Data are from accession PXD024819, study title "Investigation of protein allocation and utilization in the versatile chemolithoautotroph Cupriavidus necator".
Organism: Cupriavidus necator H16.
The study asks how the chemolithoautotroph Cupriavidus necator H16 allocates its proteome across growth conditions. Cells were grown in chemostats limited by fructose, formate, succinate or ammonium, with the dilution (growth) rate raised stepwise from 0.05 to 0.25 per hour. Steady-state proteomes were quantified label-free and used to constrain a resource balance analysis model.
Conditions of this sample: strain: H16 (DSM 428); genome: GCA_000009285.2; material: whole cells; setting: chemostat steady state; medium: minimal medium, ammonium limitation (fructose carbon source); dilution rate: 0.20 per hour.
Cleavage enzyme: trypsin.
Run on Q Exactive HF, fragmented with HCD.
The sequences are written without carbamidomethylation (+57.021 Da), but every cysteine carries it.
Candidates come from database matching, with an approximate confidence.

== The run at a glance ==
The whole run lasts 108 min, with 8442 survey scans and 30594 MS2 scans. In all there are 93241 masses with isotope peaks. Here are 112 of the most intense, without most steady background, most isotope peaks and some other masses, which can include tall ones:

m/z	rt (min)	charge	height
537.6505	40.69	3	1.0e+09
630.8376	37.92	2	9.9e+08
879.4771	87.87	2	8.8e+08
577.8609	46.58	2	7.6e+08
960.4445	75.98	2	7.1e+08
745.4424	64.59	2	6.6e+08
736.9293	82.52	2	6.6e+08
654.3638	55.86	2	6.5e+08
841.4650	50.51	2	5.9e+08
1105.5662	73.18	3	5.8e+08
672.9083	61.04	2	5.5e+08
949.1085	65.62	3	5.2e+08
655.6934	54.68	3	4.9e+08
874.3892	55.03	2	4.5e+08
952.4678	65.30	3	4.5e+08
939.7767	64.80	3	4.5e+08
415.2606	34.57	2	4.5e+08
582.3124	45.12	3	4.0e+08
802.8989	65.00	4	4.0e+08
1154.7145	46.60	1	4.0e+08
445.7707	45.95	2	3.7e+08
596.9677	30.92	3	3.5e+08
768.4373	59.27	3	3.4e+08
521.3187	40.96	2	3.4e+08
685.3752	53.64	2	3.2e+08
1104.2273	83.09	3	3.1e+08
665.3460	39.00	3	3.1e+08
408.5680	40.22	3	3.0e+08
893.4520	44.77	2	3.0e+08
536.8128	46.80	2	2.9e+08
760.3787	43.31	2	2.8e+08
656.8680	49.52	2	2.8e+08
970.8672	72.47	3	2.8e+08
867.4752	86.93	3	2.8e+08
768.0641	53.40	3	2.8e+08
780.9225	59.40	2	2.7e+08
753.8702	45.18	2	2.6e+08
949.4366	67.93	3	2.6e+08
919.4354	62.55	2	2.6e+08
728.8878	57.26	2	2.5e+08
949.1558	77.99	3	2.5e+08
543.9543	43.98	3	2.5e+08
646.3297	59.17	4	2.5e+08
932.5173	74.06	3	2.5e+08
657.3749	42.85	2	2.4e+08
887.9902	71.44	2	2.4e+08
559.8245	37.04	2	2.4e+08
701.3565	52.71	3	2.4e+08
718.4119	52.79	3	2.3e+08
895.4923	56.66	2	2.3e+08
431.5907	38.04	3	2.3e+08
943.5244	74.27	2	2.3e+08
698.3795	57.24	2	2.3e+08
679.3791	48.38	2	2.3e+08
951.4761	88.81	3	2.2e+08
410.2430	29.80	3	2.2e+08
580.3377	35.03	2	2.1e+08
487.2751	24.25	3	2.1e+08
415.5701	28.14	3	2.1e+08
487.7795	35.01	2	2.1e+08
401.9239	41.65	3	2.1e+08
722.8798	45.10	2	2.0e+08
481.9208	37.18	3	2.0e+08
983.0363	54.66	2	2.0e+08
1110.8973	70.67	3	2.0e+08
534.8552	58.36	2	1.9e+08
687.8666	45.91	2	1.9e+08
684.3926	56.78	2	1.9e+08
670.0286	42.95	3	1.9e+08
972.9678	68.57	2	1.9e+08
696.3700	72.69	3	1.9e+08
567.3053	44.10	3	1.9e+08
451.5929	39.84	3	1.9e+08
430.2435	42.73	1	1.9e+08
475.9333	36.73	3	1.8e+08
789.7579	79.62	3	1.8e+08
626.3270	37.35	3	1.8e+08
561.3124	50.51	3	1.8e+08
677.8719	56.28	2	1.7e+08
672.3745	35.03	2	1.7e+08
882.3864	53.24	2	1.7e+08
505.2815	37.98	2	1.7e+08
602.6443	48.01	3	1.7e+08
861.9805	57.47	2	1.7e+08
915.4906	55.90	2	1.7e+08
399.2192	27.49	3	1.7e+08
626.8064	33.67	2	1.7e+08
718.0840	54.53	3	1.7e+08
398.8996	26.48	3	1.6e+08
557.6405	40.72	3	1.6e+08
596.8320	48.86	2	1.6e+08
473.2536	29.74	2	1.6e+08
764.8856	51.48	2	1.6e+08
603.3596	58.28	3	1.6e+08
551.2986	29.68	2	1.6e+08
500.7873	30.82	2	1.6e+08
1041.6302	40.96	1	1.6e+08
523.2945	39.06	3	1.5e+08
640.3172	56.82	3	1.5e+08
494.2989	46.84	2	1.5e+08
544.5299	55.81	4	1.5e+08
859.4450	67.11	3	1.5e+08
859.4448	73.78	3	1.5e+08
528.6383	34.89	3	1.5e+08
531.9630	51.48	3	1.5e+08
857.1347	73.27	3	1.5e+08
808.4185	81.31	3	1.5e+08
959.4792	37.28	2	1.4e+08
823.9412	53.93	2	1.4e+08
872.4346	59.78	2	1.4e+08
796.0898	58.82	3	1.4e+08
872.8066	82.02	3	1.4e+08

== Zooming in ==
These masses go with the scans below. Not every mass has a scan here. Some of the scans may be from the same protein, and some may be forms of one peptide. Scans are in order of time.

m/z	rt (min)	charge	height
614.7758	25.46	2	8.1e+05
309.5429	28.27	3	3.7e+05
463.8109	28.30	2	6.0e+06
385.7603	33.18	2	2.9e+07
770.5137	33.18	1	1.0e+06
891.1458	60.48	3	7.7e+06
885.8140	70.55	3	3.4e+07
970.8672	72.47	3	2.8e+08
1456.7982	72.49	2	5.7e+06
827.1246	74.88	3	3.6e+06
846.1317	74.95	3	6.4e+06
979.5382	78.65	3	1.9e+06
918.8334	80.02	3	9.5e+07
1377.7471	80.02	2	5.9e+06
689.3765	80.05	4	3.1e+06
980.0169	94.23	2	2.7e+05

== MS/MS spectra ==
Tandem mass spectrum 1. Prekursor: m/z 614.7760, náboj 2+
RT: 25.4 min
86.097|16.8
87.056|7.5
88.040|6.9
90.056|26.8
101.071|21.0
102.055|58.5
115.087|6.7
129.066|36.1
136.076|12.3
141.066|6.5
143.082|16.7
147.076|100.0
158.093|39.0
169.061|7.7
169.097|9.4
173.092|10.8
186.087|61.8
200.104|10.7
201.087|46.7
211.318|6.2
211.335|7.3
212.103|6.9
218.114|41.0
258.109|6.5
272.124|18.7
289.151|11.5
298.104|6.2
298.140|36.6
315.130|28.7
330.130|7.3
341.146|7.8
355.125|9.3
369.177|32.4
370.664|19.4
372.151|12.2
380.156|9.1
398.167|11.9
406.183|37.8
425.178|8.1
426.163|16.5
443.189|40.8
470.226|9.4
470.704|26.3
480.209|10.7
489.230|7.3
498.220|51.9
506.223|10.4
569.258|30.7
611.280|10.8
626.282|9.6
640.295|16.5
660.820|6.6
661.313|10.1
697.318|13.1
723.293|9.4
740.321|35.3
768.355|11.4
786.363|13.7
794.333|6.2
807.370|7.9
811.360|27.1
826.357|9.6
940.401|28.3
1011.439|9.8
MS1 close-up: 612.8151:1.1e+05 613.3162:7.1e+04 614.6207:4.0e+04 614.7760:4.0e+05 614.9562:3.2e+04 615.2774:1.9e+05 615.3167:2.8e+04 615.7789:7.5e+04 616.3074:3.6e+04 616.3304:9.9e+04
Explained peaks:
87.06 a1
90.06 y1
102.06 Imm-E
115.09 internal-AA-CO
129.07 y2-H2O
143.08 internal-AA
147.08 y2
158.09 a2
169.06 b2-NH3
169.10 internal-AP
173.09 internal-AE-CO
186.09 b2
200.10 y3-H2O
201.09 internal-AE
218.11 y3
258.11 internal-AEG
272.12 internal-AEA
289.15 y4
298.10 b3-NH3
298.14 internal-PAE
315.13 b3
330.13 internal-EAE
355.13 b4-NH3
369.18 internal-APAE
372.15 b4
425.18 b5-H2O
426.16 b5-NH3
443.19 b5
489.23 y6
498.22 internal-PAEAE
569.26 internal-PAEAEA
611.28 b7
723.29 b8-NH3
740.32 b8
768.36 y9-H2O
786.36 y9
794.33 b9-NH3
811.36 b9
940.40 b10
1011.44 b11
Rank 1: NAEGAPAEAEAAGA (prob. 99%)
Protein: Large ribosomal subunit protein uL10 (rplJ, Q0K604)

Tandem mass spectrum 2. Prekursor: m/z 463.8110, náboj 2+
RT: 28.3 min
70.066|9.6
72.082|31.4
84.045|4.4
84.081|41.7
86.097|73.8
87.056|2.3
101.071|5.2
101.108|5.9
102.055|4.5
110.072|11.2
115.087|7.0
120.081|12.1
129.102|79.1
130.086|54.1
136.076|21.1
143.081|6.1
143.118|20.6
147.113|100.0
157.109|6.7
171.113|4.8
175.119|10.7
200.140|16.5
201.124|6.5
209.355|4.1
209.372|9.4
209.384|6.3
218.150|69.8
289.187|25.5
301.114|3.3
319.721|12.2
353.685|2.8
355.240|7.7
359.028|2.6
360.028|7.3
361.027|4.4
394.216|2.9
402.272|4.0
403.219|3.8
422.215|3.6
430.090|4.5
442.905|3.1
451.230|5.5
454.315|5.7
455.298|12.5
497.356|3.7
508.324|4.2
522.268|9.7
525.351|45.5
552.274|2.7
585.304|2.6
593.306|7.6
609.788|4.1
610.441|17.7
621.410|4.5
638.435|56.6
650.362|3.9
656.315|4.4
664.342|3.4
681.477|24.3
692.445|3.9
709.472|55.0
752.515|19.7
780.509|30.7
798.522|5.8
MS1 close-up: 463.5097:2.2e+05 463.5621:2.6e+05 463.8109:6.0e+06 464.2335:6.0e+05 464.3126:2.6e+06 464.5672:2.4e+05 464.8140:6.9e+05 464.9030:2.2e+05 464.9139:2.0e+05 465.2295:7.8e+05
Explained peaks:
84.08 Imm-K-NH3
86.10 Imm-L/I
101.11 Imm-K
115.09 internal-AA-CO
129.10 y1-H2O
130.09 y1-NH3
143.08 internal-AA
147.11 y1
200.14 y2-H2O
201.12 y2-NH3
218.15 y2
289.19 y3
319.72 b6++
355.24 b7++
402.27 y4
454.32 b4
455.30 parent-NH3++
497.36 a5
508.32 b5-NH3
525.35 b5
610.44 a6
621.41 b6-NH3
638.44 b6
681.48 a7
692.45 b7-NH3
709.47 b7
752.52 a8
780.51 b8
Rank 1: RLLAALAAK (prob. 99%)
Protein: Large ribosomal subunit protein uL10 (rplJ, Q0K604)

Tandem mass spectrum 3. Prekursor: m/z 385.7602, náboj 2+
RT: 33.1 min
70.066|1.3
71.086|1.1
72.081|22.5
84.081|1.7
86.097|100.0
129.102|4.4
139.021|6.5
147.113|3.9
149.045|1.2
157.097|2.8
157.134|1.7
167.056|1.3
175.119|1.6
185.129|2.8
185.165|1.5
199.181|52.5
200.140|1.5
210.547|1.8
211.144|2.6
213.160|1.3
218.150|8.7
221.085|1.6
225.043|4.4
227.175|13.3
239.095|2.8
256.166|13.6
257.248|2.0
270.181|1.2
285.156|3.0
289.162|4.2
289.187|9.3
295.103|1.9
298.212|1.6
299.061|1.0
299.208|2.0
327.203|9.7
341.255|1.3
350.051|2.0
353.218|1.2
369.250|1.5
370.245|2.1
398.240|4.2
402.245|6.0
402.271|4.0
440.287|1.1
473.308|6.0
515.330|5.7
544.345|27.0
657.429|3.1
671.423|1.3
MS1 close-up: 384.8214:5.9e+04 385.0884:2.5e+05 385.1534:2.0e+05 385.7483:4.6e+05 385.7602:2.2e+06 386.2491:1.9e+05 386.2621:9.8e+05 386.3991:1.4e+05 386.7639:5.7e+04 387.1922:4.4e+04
Against scan 2, the neutral mass is about 156.10 Da lighter. Recurring here: scan 2's y1, y2, y3 and y4. Shifted by that mass: that scan's b4 to 298.21 (b3 here), b5 to 369.25 (b4 here).
Explained peaks:
84.08 Imm-K-NH3
86.10 Imm-L/I
129.10 y1-H2O
147.11 y1
157.13 internal-LA-CO
185.13 internal-LA
199.18 a2
200.14 y2-H2O
218.15 y2
227.18 b2
256.17 internal-LAA
289.19 y3
298.21 b3
327.20 internal-AALA
341.26 a4
369.25 b4
402.27 y4
473.31 y5
544.35 y6
657.43 y7
Rank 1: LLAALAAK (prob. 99%)
Protein: Large ribosomal subunit protein uL10 (rplJ, Q0K604)

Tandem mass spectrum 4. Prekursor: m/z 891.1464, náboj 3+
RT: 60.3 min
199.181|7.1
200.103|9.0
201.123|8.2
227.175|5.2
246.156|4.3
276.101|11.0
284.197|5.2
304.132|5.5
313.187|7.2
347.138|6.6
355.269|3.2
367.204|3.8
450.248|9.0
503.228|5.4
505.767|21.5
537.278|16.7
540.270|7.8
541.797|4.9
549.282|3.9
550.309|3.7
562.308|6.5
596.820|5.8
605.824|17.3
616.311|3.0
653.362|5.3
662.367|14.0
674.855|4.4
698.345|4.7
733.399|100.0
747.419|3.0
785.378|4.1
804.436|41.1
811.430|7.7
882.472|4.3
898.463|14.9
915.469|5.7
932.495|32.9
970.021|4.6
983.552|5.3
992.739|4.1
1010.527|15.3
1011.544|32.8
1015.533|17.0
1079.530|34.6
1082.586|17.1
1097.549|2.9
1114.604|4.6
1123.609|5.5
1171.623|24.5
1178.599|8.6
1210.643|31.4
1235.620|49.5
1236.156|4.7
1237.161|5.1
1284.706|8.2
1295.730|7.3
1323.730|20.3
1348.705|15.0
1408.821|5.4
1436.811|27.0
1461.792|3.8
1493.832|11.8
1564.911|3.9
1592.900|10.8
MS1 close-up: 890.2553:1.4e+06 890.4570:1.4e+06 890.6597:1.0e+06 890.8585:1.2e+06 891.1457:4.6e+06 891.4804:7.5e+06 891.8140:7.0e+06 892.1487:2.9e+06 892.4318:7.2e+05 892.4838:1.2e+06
Explained peaks:
199.18 internal-LI-CO
200.10 internal-AQ
201.12 b2
227.18 internal-LI
246.16 y2
276.10 internal-M[Oxidation]Q
284.20 internal-LLG
304.13 internal-GVM[Oxidation]
313.19 internal-IAQ
347.14 internal-M[Oxidation]QA
367.20 y7++
450.25 y4
537.28 y5
540.27 y10++
541.80 b10++
596.82 b11-H2O++
605.82 b11++
653.36 b12-H2O++
662.37 b12++
674.86 y13++
698.35 internal-PSRDEL
733.40 y7
747.42 b14++
785.38 b7
804.44 y8
898.46 b8
915.47 y9-NH3
932.50 y9
970.02 b18++
983.55 a9
1011.54 b9
1015.53 y10-CH4SO
1079.53 y10
1082.59 b10
1114.60 y11-CH4SO
1171.62 y12-CH4SO
1178.60 y11
1210.64 b11
1235.62 y12
1236.16 y23++
1284.71 y13-CH4SO
1295.73 a12
1323.73 b12
1348.71 y13
1408.82 a13
1436.81 b13
1461.79 y14
1493.83 b14
1564.91 a15
1592.90 b15
Rank 1: SIPSRDELIAQLLGVM[Oxidation]QAPVSGFAR (prob. 50%); else SIPSRDELLAQLLGVM[Oxidation]QAPVSGFAR (prob. 50%)
Protein: Large ribosomal subunit protein uL10 (rplJ, Q0K604)

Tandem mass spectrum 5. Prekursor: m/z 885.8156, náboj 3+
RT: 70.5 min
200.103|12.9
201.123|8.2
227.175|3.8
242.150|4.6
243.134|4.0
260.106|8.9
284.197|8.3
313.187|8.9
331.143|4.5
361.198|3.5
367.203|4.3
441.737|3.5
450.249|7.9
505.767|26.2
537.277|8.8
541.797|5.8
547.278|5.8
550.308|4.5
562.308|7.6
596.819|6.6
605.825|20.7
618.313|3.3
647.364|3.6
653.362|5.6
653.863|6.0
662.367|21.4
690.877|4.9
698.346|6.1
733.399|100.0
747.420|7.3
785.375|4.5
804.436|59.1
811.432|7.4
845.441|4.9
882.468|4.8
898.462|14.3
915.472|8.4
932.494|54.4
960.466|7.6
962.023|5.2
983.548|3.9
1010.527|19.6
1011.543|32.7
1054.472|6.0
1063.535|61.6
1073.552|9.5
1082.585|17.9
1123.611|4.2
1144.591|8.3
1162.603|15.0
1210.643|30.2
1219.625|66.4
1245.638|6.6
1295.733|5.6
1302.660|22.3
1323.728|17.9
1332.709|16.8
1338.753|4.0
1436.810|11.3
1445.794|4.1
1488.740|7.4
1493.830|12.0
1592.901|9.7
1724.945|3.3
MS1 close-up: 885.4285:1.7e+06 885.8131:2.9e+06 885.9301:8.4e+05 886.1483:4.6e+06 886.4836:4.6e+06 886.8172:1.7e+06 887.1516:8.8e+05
Explained peaks:
200.10 internal-AQ
201.12 b2
227.18 internal-LI
242.15 internal-QL
243.13 internal-EL
260.11 internal-MQ
284.20 internal-LLG
313.19 internal-IAQ
331.14 internal-MQA
367.20 y7++
450.25 y4
537.28 y5
541.80 b10++
596.82 b11-H2O++
605.83 b11++
653.36 b12-H2O++
653.86 b12-H2O++ isotope
662.37 b12++
698.35 internal-PSRDEL
733.40 y7
747.42 b14++
785.38 b7
804.44 y8
898.46 b8
915.47 y9-NH3
932.49 y9
962.02 b18++
983.55 a9
1011.54 b9
1063.54 y10
1082.59 b10
1144.59 y11-H2O
1162.60 y11
1210.64 b11
1219.63 y12
1295.73 a12
1323.73 b12
1332.71 y13
1436.81 b13
1445.79 y14
1493.83 b14
1592.90 b15
Rank 1: SIPSRDELIAQLLGVMQAPVSGFAR (prob. 50%); else SIPSRDELLAQLLGVMQAPVSGFAR (prob. 50%)
Protein: Large ribosomal subunit protein uL10 (rplJ, Q0K604)

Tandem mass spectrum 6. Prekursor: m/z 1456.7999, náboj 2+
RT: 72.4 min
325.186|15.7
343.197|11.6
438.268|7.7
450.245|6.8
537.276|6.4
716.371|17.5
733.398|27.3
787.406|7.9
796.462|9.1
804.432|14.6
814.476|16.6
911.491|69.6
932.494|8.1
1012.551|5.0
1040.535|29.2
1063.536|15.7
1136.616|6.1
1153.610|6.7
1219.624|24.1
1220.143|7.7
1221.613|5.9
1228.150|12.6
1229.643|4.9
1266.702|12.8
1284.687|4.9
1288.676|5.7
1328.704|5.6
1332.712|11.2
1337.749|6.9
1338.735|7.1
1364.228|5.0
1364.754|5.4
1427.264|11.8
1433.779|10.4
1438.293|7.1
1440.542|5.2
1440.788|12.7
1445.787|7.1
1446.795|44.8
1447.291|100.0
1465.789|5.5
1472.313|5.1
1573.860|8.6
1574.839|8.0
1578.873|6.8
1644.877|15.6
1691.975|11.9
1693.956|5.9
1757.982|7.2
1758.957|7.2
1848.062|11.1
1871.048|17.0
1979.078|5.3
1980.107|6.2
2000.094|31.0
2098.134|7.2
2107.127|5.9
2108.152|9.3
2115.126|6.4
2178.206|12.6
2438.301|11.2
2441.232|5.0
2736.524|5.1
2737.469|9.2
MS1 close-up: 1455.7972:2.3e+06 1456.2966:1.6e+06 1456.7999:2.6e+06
Explained peaks:
325.19 b4-H2O
343.20 b4
438.27 b5-H2O
450.25 y4
537.28 y5
716.37 y7-NH3
733.40 y7
787.41 y8-NH3
796.46 b8
804.43 y8
911.49 b9
932.49 y9
1040.54 b10
1063.54 y10
1136.62 b11-NH3
1153.61 b11
1219.62 y12
1228.15 y23++
1266.70 b12
1284.69 y24++
1332.71 y13
1337.75 b13
1445.79 y14
1446.80 parent-H2O++
1447.29 parent-NH3++
1465.79 b14
1573.86 y15
1578.87 b15
1644.88 y16
1691.98 b16
1757.98 y17
1848.06 b18
1871.05 y18
1979.08 b19
2000.09 y19
2098.13 y20-NH3
2107.13 b20
2115.13 y20
2178.21 b21
2438.30 y23-NH3
2736.52 b27
Rank 1: ALASIPSRDELIAQLLGVMQAPVSGFAR as its M+2 isotope (prob. 50%); else ALASIPSRDELLAQLLGVMQAPVSGFAR as its M+2 isotope (prob. 50%)
Protein: Large ribosomal subunit protein uL10 (rplJ, Q0K604)

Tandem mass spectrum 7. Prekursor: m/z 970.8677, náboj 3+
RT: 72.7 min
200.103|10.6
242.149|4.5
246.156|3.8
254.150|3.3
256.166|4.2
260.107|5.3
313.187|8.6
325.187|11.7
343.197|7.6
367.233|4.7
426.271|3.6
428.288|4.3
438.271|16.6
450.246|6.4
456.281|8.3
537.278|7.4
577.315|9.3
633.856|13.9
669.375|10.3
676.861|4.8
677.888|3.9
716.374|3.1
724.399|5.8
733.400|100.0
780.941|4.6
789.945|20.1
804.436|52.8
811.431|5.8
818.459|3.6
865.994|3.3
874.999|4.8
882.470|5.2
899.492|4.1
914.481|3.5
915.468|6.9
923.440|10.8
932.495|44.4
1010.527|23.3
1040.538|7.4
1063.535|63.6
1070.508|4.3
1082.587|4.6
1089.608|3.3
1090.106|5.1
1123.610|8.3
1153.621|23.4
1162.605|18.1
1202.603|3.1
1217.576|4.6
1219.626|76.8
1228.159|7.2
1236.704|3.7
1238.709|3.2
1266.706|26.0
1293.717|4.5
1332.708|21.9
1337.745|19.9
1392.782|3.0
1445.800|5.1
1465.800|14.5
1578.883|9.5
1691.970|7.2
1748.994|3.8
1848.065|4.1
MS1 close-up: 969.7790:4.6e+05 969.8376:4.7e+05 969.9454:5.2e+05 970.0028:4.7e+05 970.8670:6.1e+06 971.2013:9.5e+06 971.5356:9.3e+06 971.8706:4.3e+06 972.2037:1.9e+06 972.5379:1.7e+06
Explained peaks:
200.10 internal-AQ
242.15 internal-QL
246.16 y2
256.17 b3
260.11 internal-MQ
313.19 internal-IAQ
325.19 b4-H2O
343.20 b4
426.27 internal-LIAQ
428.29 a5
438.27 b5-H2O
450.25 y4
456.28 b5
537.28 y5
577.32 b11++
633.86 b12++
669.38 b13++
716.37 y7-NH3
724.40 b14-H2O++
733.40 y7
780.94 b15-H2O++
789.95 b15++
804.44 y8
865.99 b17-H2O++
875.00 b17++
914.48 y9-H2O
915.47 y9-NH3
932.50 y9
1040.54 b10
1063.54 y10
1089.61 b21++
1090.11 b21++ isotope
1153.62 b11
1162.61 y11
1202.60 y12-NH3
1219.63 y12
1228.16 y23++
1238.71 a12
1266.71 b12
1332.71 y13
1337.75 b13
1445.80 y14
1465.80 b14
1578.88 b15
1691.97 b16
1748.99 b17
1848.07 b18
Rank 1: ALASIPSRDELIAQLLGVMQAPVSGFAR (prob. 65%); else ALASIPSRDELLAQLLGVMQAPVSGFAR (prob. 35%)
Protein: Large ribosomal subunit protein uL10 (rplJ, Q0K604)

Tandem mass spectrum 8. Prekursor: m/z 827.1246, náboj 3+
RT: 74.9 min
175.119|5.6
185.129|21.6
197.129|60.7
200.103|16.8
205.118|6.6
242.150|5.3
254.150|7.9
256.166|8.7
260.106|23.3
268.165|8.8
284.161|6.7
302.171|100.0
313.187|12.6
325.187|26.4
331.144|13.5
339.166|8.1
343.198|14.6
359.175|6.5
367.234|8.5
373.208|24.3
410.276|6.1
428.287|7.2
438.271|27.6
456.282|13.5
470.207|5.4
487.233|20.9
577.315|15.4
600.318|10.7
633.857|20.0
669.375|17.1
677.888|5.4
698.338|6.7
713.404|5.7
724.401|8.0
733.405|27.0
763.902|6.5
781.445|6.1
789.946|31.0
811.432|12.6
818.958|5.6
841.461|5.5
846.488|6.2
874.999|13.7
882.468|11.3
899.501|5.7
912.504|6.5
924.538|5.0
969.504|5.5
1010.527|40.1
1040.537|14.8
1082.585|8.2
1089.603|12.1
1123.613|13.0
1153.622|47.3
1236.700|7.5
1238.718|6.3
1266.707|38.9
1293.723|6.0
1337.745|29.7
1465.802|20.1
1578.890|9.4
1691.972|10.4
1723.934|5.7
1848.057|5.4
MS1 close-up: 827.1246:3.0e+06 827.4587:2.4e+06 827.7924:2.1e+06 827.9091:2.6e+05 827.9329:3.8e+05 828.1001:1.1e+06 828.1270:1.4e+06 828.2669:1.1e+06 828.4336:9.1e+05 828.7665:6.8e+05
Explained peaks:
185.13 b2
197.13 internal-PV
200.10 internal-AQ
205.12 y2
242.15 internal-QL
256.17 b3
260.11 internal-MQ
268.17 internal-APV
284.16 y3-H2O
302.17 y3
313.19 internal-IAQ
325.19 b4-H2O
331.14 internal-MQA
343.20 b4
359.18 internal-VMQ
373.21 y4
428.29 a5
438.27 b5-H2O
456.28 b5
577.32 b11++
633.86 b12++
669.38 b13++
724.40 b14-H2O++
733.41 b14++
789.95 b15++
846.49 b16++
875.00 b17++
924.54 b18++
1040.54 b10
1089.60 b21++
1153.62 b11
1238.72 a12
1266.71 b12
1337.75 b13
1465.80 b14
1578.89 b15
1691.97 b16
1848.06 b18
Rank 1: ALASIPSRDELIAQLLGVMQAPVS (prob. 50%); else ALASIPSRDELLAQLLGVMQAPVS (prob. 50%)
Protein: Large ribosomal subunit protein uL10 (rplJ, Q0K604)

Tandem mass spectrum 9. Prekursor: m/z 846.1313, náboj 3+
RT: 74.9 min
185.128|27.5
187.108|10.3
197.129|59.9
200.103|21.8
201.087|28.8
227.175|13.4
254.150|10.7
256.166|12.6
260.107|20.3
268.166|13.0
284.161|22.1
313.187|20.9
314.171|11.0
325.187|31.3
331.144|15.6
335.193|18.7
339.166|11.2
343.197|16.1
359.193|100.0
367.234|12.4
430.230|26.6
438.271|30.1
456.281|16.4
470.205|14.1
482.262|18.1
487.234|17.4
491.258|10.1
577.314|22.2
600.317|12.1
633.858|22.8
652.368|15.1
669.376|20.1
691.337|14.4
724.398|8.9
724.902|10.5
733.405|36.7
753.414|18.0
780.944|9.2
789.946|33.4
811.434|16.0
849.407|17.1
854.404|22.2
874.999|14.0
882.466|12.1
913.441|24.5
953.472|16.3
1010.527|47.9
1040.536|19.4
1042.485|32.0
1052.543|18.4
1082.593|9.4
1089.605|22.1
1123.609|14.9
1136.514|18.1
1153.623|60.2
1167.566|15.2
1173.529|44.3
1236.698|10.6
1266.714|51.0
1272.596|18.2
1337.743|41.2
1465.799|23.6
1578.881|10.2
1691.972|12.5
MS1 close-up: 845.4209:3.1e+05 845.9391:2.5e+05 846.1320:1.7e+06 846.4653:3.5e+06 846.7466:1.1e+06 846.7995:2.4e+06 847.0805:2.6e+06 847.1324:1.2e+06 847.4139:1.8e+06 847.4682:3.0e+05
Explained peaks:
185.13 b2
187.11 internal-VS
197.13 internal-PV
200.10 internal-AQ
227.18 internal-LI
256.17 b3
260.11 internal-MQ
268.17 internal-APV
284.16 internal-PVS
313.19 internal-IAQ
325.19 b4-H2O
331.14 internal-MQA
343.20 b4
359.19 y4
430.23 y5
438.27 b5-H2O
456.28 b5
577.31 b11++
633.86 b12++
669.38 b13++
724.40 b14-H2O++
724.90 b14-H2O++ isotope
733.41 b14++
780.94 b15-H2O++
789.95 b15++
875.00 b17++
1040.54 b10
1089.61 b21++
1153.62 b11
1266.71 b12
1337.74 b13
1465.80 b14
1578.88 b15
1691.97 b16
Rank 1: ALASIPSRDELIAQLLGVMQAPVSG (prob. 50%); else ALASIPSRDELLAQLLGVMQAPVSG (prob. 50%)
Protein: Large ribosomal subunit protein uL10 (rplJ, Q0K604)

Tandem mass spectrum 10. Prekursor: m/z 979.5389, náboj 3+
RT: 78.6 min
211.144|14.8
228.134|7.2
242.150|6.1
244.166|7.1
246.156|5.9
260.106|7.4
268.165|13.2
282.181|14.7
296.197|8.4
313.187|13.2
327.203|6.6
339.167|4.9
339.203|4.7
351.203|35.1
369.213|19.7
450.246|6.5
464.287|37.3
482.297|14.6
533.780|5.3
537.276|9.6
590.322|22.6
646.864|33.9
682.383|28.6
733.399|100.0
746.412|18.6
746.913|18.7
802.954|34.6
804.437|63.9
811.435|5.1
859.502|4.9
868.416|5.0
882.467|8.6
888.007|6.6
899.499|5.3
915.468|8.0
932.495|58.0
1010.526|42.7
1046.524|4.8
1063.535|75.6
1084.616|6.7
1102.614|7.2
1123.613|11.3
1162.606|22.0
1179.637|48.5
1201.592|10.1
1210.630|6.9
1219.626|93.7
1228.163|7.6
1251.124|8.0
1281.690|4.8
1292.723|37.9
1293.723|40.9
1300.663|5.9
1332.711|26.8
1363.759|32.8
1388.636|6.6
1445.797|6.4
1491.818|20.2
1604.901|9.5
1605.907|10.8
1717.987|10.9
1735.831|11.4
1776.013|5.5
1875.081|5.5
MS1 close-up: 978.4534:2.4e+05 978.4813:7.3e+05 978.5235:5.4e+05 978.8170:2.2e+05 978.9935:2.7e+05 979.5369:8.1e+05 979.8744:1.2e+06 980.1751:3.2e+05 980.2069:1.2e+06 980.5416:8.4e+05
Explained peaks:
211.14 b2
242.15 internal-QL
246.16 y2
260.11 internal-MQ
268.17 internal-APV
282.18 b3
313.19 internal-IAQ
351.20 b4-H2O
369.21 b4
450.25 y4
464.29 b5-H2O
482.30 b5
533.78 b10++
537.28 y5
590.32 b11++
646.86 b12++
682.38 b13++
733.40 y7
746.41 b14++
746.91 b14++ isotope
802.95 b15++
804.44 y8
859.50 b16++
888.01 b17++
915.47 y9-NH3
932.50 y9
1063.54 y10
1102.61 b21++
1162.61 y11
1179.64 b11
1219.63 y12
1228.16 y23++
1292.72 b12
1293.72 b12 isotope
1332.71 y13
1363.76 b13
1445.80 y14
1491.82 b14
1604.90 b15
1605.91 b15 isotope
1717.99 b16
Rank 1: [Delta:H(2)C(2)]-ALASIPSRDELIAQLLGVMQAPVSGFAR (prob. 40%); else [Delta:H(2)C(2)]-ALASIPSRDELLAQLLGVMQAPVSGFAR (prob. 40%)
Protein: Large ribosomal subunit protein uL10 (rplJ, Q0K604)

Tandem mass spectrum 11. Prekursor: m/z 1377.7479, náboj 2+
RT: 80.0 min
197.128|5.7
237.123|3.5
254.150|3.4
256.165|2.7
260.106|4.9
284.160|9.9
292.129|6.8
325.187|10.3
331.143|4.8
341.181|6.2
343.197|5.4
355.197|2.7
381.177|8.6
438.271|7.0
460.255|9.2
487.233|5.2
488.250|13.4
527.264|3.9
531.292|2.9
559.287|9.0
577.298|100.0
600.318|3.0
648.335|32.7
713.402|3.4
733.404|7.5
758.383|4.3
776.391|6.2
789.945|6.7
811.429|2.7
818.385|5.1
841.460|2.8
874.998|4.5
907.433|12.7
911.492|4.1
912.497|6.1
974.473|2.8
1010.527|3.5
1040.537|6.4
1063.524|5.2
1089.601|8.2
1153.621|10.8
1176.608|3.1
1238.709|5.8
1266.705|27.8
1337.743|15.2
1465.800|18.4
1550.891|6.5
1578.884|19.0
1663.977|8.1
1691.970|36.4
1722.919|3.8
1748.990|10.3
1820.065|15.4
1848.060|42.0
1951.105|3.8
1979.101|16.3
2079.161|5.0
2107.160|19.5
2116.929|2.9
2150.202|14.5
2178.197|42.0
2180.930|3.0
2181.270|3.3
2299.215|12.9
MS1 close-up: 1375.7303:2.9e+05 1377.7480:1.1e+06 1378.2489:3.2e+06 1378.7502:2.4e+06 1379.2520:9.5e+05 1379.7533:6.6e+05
Explained peaks:
197.13 internal-PV
237.12 y2
256.17 b3
260.11 internal-MQ
284.16 internal-PVS
292.13 internal-SGF
325.19 b4-H2O
331.14 internal-MQA
341.18 internal-PVSG
343.20 b4
355.20 internal-APVS
381.18 y4
438.27 b5-H2O
488.25 internal-PVSGF
559.29 y6-H2O
577.30 y6
648.34 y7
733.40 b14++
758.38 y8-H2O
776.39 y8
789.95 b15++
875.00 b17++
907.43 y9
911.49 b9
1040.54 b10
1063.52 y11
1089.60 b21++
1153.62 b11
1176.61 y12
1238.71 a12
1266.71 b12
1337.74 b13
1465.80 b14
1550.89 a15
1578.88 b15
1663.98 a16
1691.97 b16
1748.99 b17
1820.07 a18
1848.06 b18
1951.11 a19
1979.10 b19
2079.16 a20
2107.16 b20
2150.20 a21
2178.20 b21
2299.22 y22
Rank 1: ALASIPSRDELIAQLLGVMQAPVSGFA (prob. 50%); else ALASIPSRDELLAQLLGVMQAPVSGFA (prob. 50%)
Protein: Large ribosomal subunit protein uL10 (rplJ, Q0K604)

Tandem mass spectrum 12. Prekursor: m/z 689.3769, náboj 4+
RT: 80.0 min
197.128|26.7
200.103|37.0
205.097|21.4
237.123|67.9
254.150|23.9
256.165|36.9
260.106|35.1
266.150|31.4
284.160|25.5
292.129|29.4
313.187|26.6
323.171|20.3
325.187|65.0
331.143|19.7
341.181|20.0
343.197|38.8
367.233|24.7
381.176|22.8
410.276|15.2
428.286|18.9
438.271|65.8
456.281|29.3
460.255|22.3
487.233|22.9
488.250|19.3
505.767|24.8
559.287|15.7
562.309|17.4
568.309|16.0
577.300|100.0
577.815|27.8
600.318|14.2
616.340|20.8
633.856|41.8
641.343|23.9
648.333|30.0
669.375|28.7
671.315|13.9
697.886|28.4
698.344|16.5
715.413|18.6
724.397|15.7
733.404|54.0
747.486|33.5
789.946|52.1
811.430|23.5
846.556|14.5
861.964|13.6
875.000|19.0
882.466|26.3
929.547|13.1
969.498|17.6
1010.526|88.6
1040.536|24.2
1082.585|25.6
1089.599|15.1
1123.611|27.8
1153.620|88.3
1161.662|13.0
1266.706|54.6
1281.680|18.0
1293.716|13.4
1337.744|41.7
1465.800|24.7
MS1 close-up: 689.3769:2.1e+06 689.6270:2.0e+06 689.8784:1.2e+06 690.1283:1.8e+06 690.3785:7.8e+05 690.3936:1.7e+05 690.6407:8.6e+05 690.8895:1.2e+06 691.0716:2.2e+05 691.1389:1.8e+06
Explained peaks:
197.13 internal-PV
200.10 internal-AQ
205.10 internal-GF
237.12 y2
256.17 b3
260.11 internal-MQ
266.15 internal-PVS-H2O
284.16 internal-PVS
292.13 internal-SGF
313.19 internal-IAQ
325.19 b4-H2O
331.14 internal-MQA
341.18 internal-PVSG
343.20 b4
381.18 y4
428.29 a5
438.27 b5-H2O
456.28 b5
488.25 internal-PVSGF
559.29 y6-H2O
568.31 b11-H2O++
577.30 y6
633.86 b12++
648.33 y7
669.38 b13++
698.34 internal-PSRDEL
724.40 b14-H2O++
733.40 b14++
789.95 b15++
875.00 b17++
1040.54 b10
1089.60 b21++
1153.62 b11
1266.71 b12
1337.74 b13
1465.80 b14
Rank 1: ALASIPSRDELIAQLLGVMQAPVSGFA (prob. 50%); else ALASIPSRDELLAQLLGVMQAPVSGFA (prob. 50%)
Protein: Large ribosomal subunit protein uL10 (rplJ, Q0K604)

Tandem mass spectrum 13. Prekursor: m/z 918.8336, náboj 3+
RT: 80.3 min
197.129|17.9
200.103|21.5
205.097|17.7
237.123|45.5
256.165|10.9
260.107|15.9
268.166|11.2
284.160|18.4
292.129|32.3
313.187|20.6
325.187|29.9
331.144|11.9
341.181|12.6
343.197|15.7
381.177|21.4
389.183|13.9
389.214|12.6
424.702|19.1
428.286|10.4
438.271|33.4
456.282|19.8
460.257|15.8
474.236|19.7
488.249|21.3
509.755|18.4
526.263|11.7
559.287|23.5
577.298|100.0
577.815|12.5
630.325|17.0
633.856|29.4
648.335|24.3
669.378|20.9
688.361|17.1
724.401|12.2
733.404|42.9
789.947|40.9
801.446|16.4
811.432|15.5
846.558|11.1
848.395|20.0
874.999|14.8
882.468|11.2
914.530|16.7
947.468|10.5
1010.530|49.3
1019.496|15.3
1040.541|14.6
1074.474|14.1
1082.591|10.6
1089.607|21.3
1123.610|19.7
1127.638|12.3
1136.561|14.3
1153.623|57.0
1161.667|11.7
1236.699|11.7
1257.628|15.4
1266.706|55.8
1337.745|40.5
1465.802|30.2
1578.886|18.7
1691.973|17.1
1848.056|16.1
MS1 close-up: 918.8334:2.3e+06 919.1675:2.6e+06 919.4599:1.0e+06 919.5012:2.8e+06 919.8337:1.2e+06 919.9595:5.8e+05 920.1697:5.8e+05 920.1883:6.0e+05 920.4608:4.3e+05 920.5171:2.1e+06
Explained peaks:
197.13 internal-PV
200.10 internal-AQ
205.10 internal-GF
237.12 y2
256.17 b3
260.11 internal-MQ
268.17 internal-APV
284.16 internal-PVS
292.13 internal-SGF
313.19 internal-IAQ
325.19 b4-H2O
331.14 internal-MQA
341.18 internal-PVSG
343.20 b4
381.18 y4
428.29 a5
438.27 b5-H2O
456.28 b5
488.25 internal-PVSGF
559.29 y6-H2O
577.30 y6
630.33 y7-H2O
633.86 b12++
648.34 y7
669.38 b13++
724.40 b14-H2O++
733.40 b14++
789.95 b15++
875.00 b17++
1040.54 b10
1089.61 b21++
1153.62 b11
1266.71 b12
1337.75 b13
1465.80 b14
1578.89 b15
1691.97 b16
1848.06 b18
Rank 1: ALASIPSRDELIAQLLGVMQAPVSGFA (prob. 50%); else ALASIPSRDELLAQLLGVMQAPVSGFA (prob. 50%)
Protein: Large ribosomal subunit protein uL10 (rplJ, Q0K604)

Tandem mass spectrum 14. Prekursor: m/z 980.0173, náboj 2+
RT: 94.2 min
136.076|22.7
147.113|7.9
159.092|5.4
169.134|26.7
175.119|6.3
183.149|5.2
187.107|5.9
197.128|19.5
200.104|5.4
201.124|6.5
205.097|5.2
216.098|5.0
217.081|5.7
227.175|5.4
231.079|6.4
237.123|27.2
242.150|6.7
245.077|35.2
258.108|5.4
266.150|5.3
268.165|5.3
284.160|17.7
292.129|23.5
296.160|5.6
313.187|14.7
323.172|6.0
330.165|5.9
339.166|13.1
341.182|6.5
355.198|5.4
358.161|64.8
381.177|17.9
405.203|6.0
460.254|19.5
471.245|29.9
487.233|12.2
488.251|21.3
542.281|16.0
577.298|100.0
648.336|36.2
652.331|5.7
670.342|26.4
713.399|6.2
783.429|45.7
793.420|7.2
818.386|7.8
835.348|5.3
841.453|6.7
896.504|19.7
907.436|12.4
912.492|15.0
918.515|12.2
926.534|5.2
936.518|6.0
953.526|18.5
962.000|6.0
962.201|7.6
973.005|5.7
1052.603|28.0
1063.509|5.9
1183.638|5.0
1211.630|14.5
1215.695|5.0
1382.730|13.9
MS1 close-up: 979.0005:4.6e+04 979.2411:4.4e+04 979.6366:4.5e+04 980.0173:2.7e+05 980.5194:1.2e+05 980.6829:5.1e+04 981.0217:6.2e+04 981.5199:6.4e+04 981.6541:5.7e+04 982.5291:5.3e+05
Explained peaks:
169.13 internal-PV-CO
187.11 internal-VS
197.13 internal-PV
200.10 internal-AQ
205.10 internal-GF
217.08 a2
227.18 internal-LI
237.12 y2
242.15 internal-QL
245.08 b2
266.15 internal-PVS-H2O
268.17 internal-APV
284.16 internal-PVS
292.13 internal-SGF
313.19 internal-IAQ
330.17 a3
341.18 internal-PVSG
355.20 internal-APVS
358.16 b3
381.18 y4
471.25 b4
488.25 internal-PVSGF
542.28 b5
577.30 y6
648.34 y7
652.33 b6-H2O
670.34 b6
783.43 b7
896.50 b8
907.44 y9
953.53 b9
1052.60 b10
1183.64 b11
1382.73 b13
Rank 1: DELIAQLLGVMQAPVSGFA (prob. 50%); else DELLAQLLGVMQAPVSGFA (prob. 50%)
Protein: Large ribosomal subunit protein uL10 (rplJ, Q0K604)

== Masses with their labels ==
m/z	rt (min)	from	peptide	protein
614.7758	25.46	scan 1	NAEGAPAEAEAAGA	rplJ
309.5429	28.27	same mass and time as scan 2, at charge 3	RLLAALAAK	rplJ
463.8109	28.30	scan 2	RLLAALAAK	rplJ
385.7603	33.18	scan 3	LLAALAAK	rplJ
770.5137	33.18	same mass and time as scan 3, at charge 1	LLAALAAK	rplJ
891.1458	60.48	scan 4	SIPSRDELIAQLLGVM[Oxidation]QAPVSGFAR (I or L uncertain)	rplJ
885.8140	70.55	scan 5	SIPSRDELIAQLLGVMQAPVSGFAR (I or L uncertain)	rplJ
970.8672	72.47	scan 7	ALASIPSRDELIAQLLGVMQAPVSGFAR (I or L uncertain)	rplJ
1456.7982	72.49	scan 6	ALASIPSRDELIAQLLGVMQAPVSGFAR as its M+2 isotope (I or L uncertain)	rplJ
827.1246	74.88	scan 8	ALASIPSRDELIAQLLGVMQAPVS (I or L uncertain)	rplJ
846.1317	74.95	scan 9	ALASIPSRDELIAQLLGVMQAPVSG (I or L uncertain)	rplJ
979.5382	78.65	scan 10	[Delta:H(2)C(2)]-ALASIPSRDELIAQLLGVMQAPVSGFAR (I or L uncertain)	rplJ
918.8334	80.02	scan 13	ALASIPSRDELIAQLLGVMQAPVSGFA (I or L uncertain)	rplJ
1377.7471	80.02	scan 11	ALASIPSRDELIAQLLGVMQAPVSGFA (I or L uncertain)	rplJ
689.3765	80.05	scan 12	ALASIPSRDELIAQLLGVMQAPVSGFA (I or L uncertain)	rplJ
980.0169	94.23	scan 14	DELIAQLLGVMQAPVSGFA (I or L uncertain)	rplJ

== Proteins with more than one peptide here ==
- Scans 1, 2, 3, 4, 5, 6, 7, 8, 9, 10, 11, 12, 13 and 14: 9 peptides of Large ribosomal subunit protein uL10 (rplJ, Q0K604). These scans cover residues 124-173 of its 173 residues.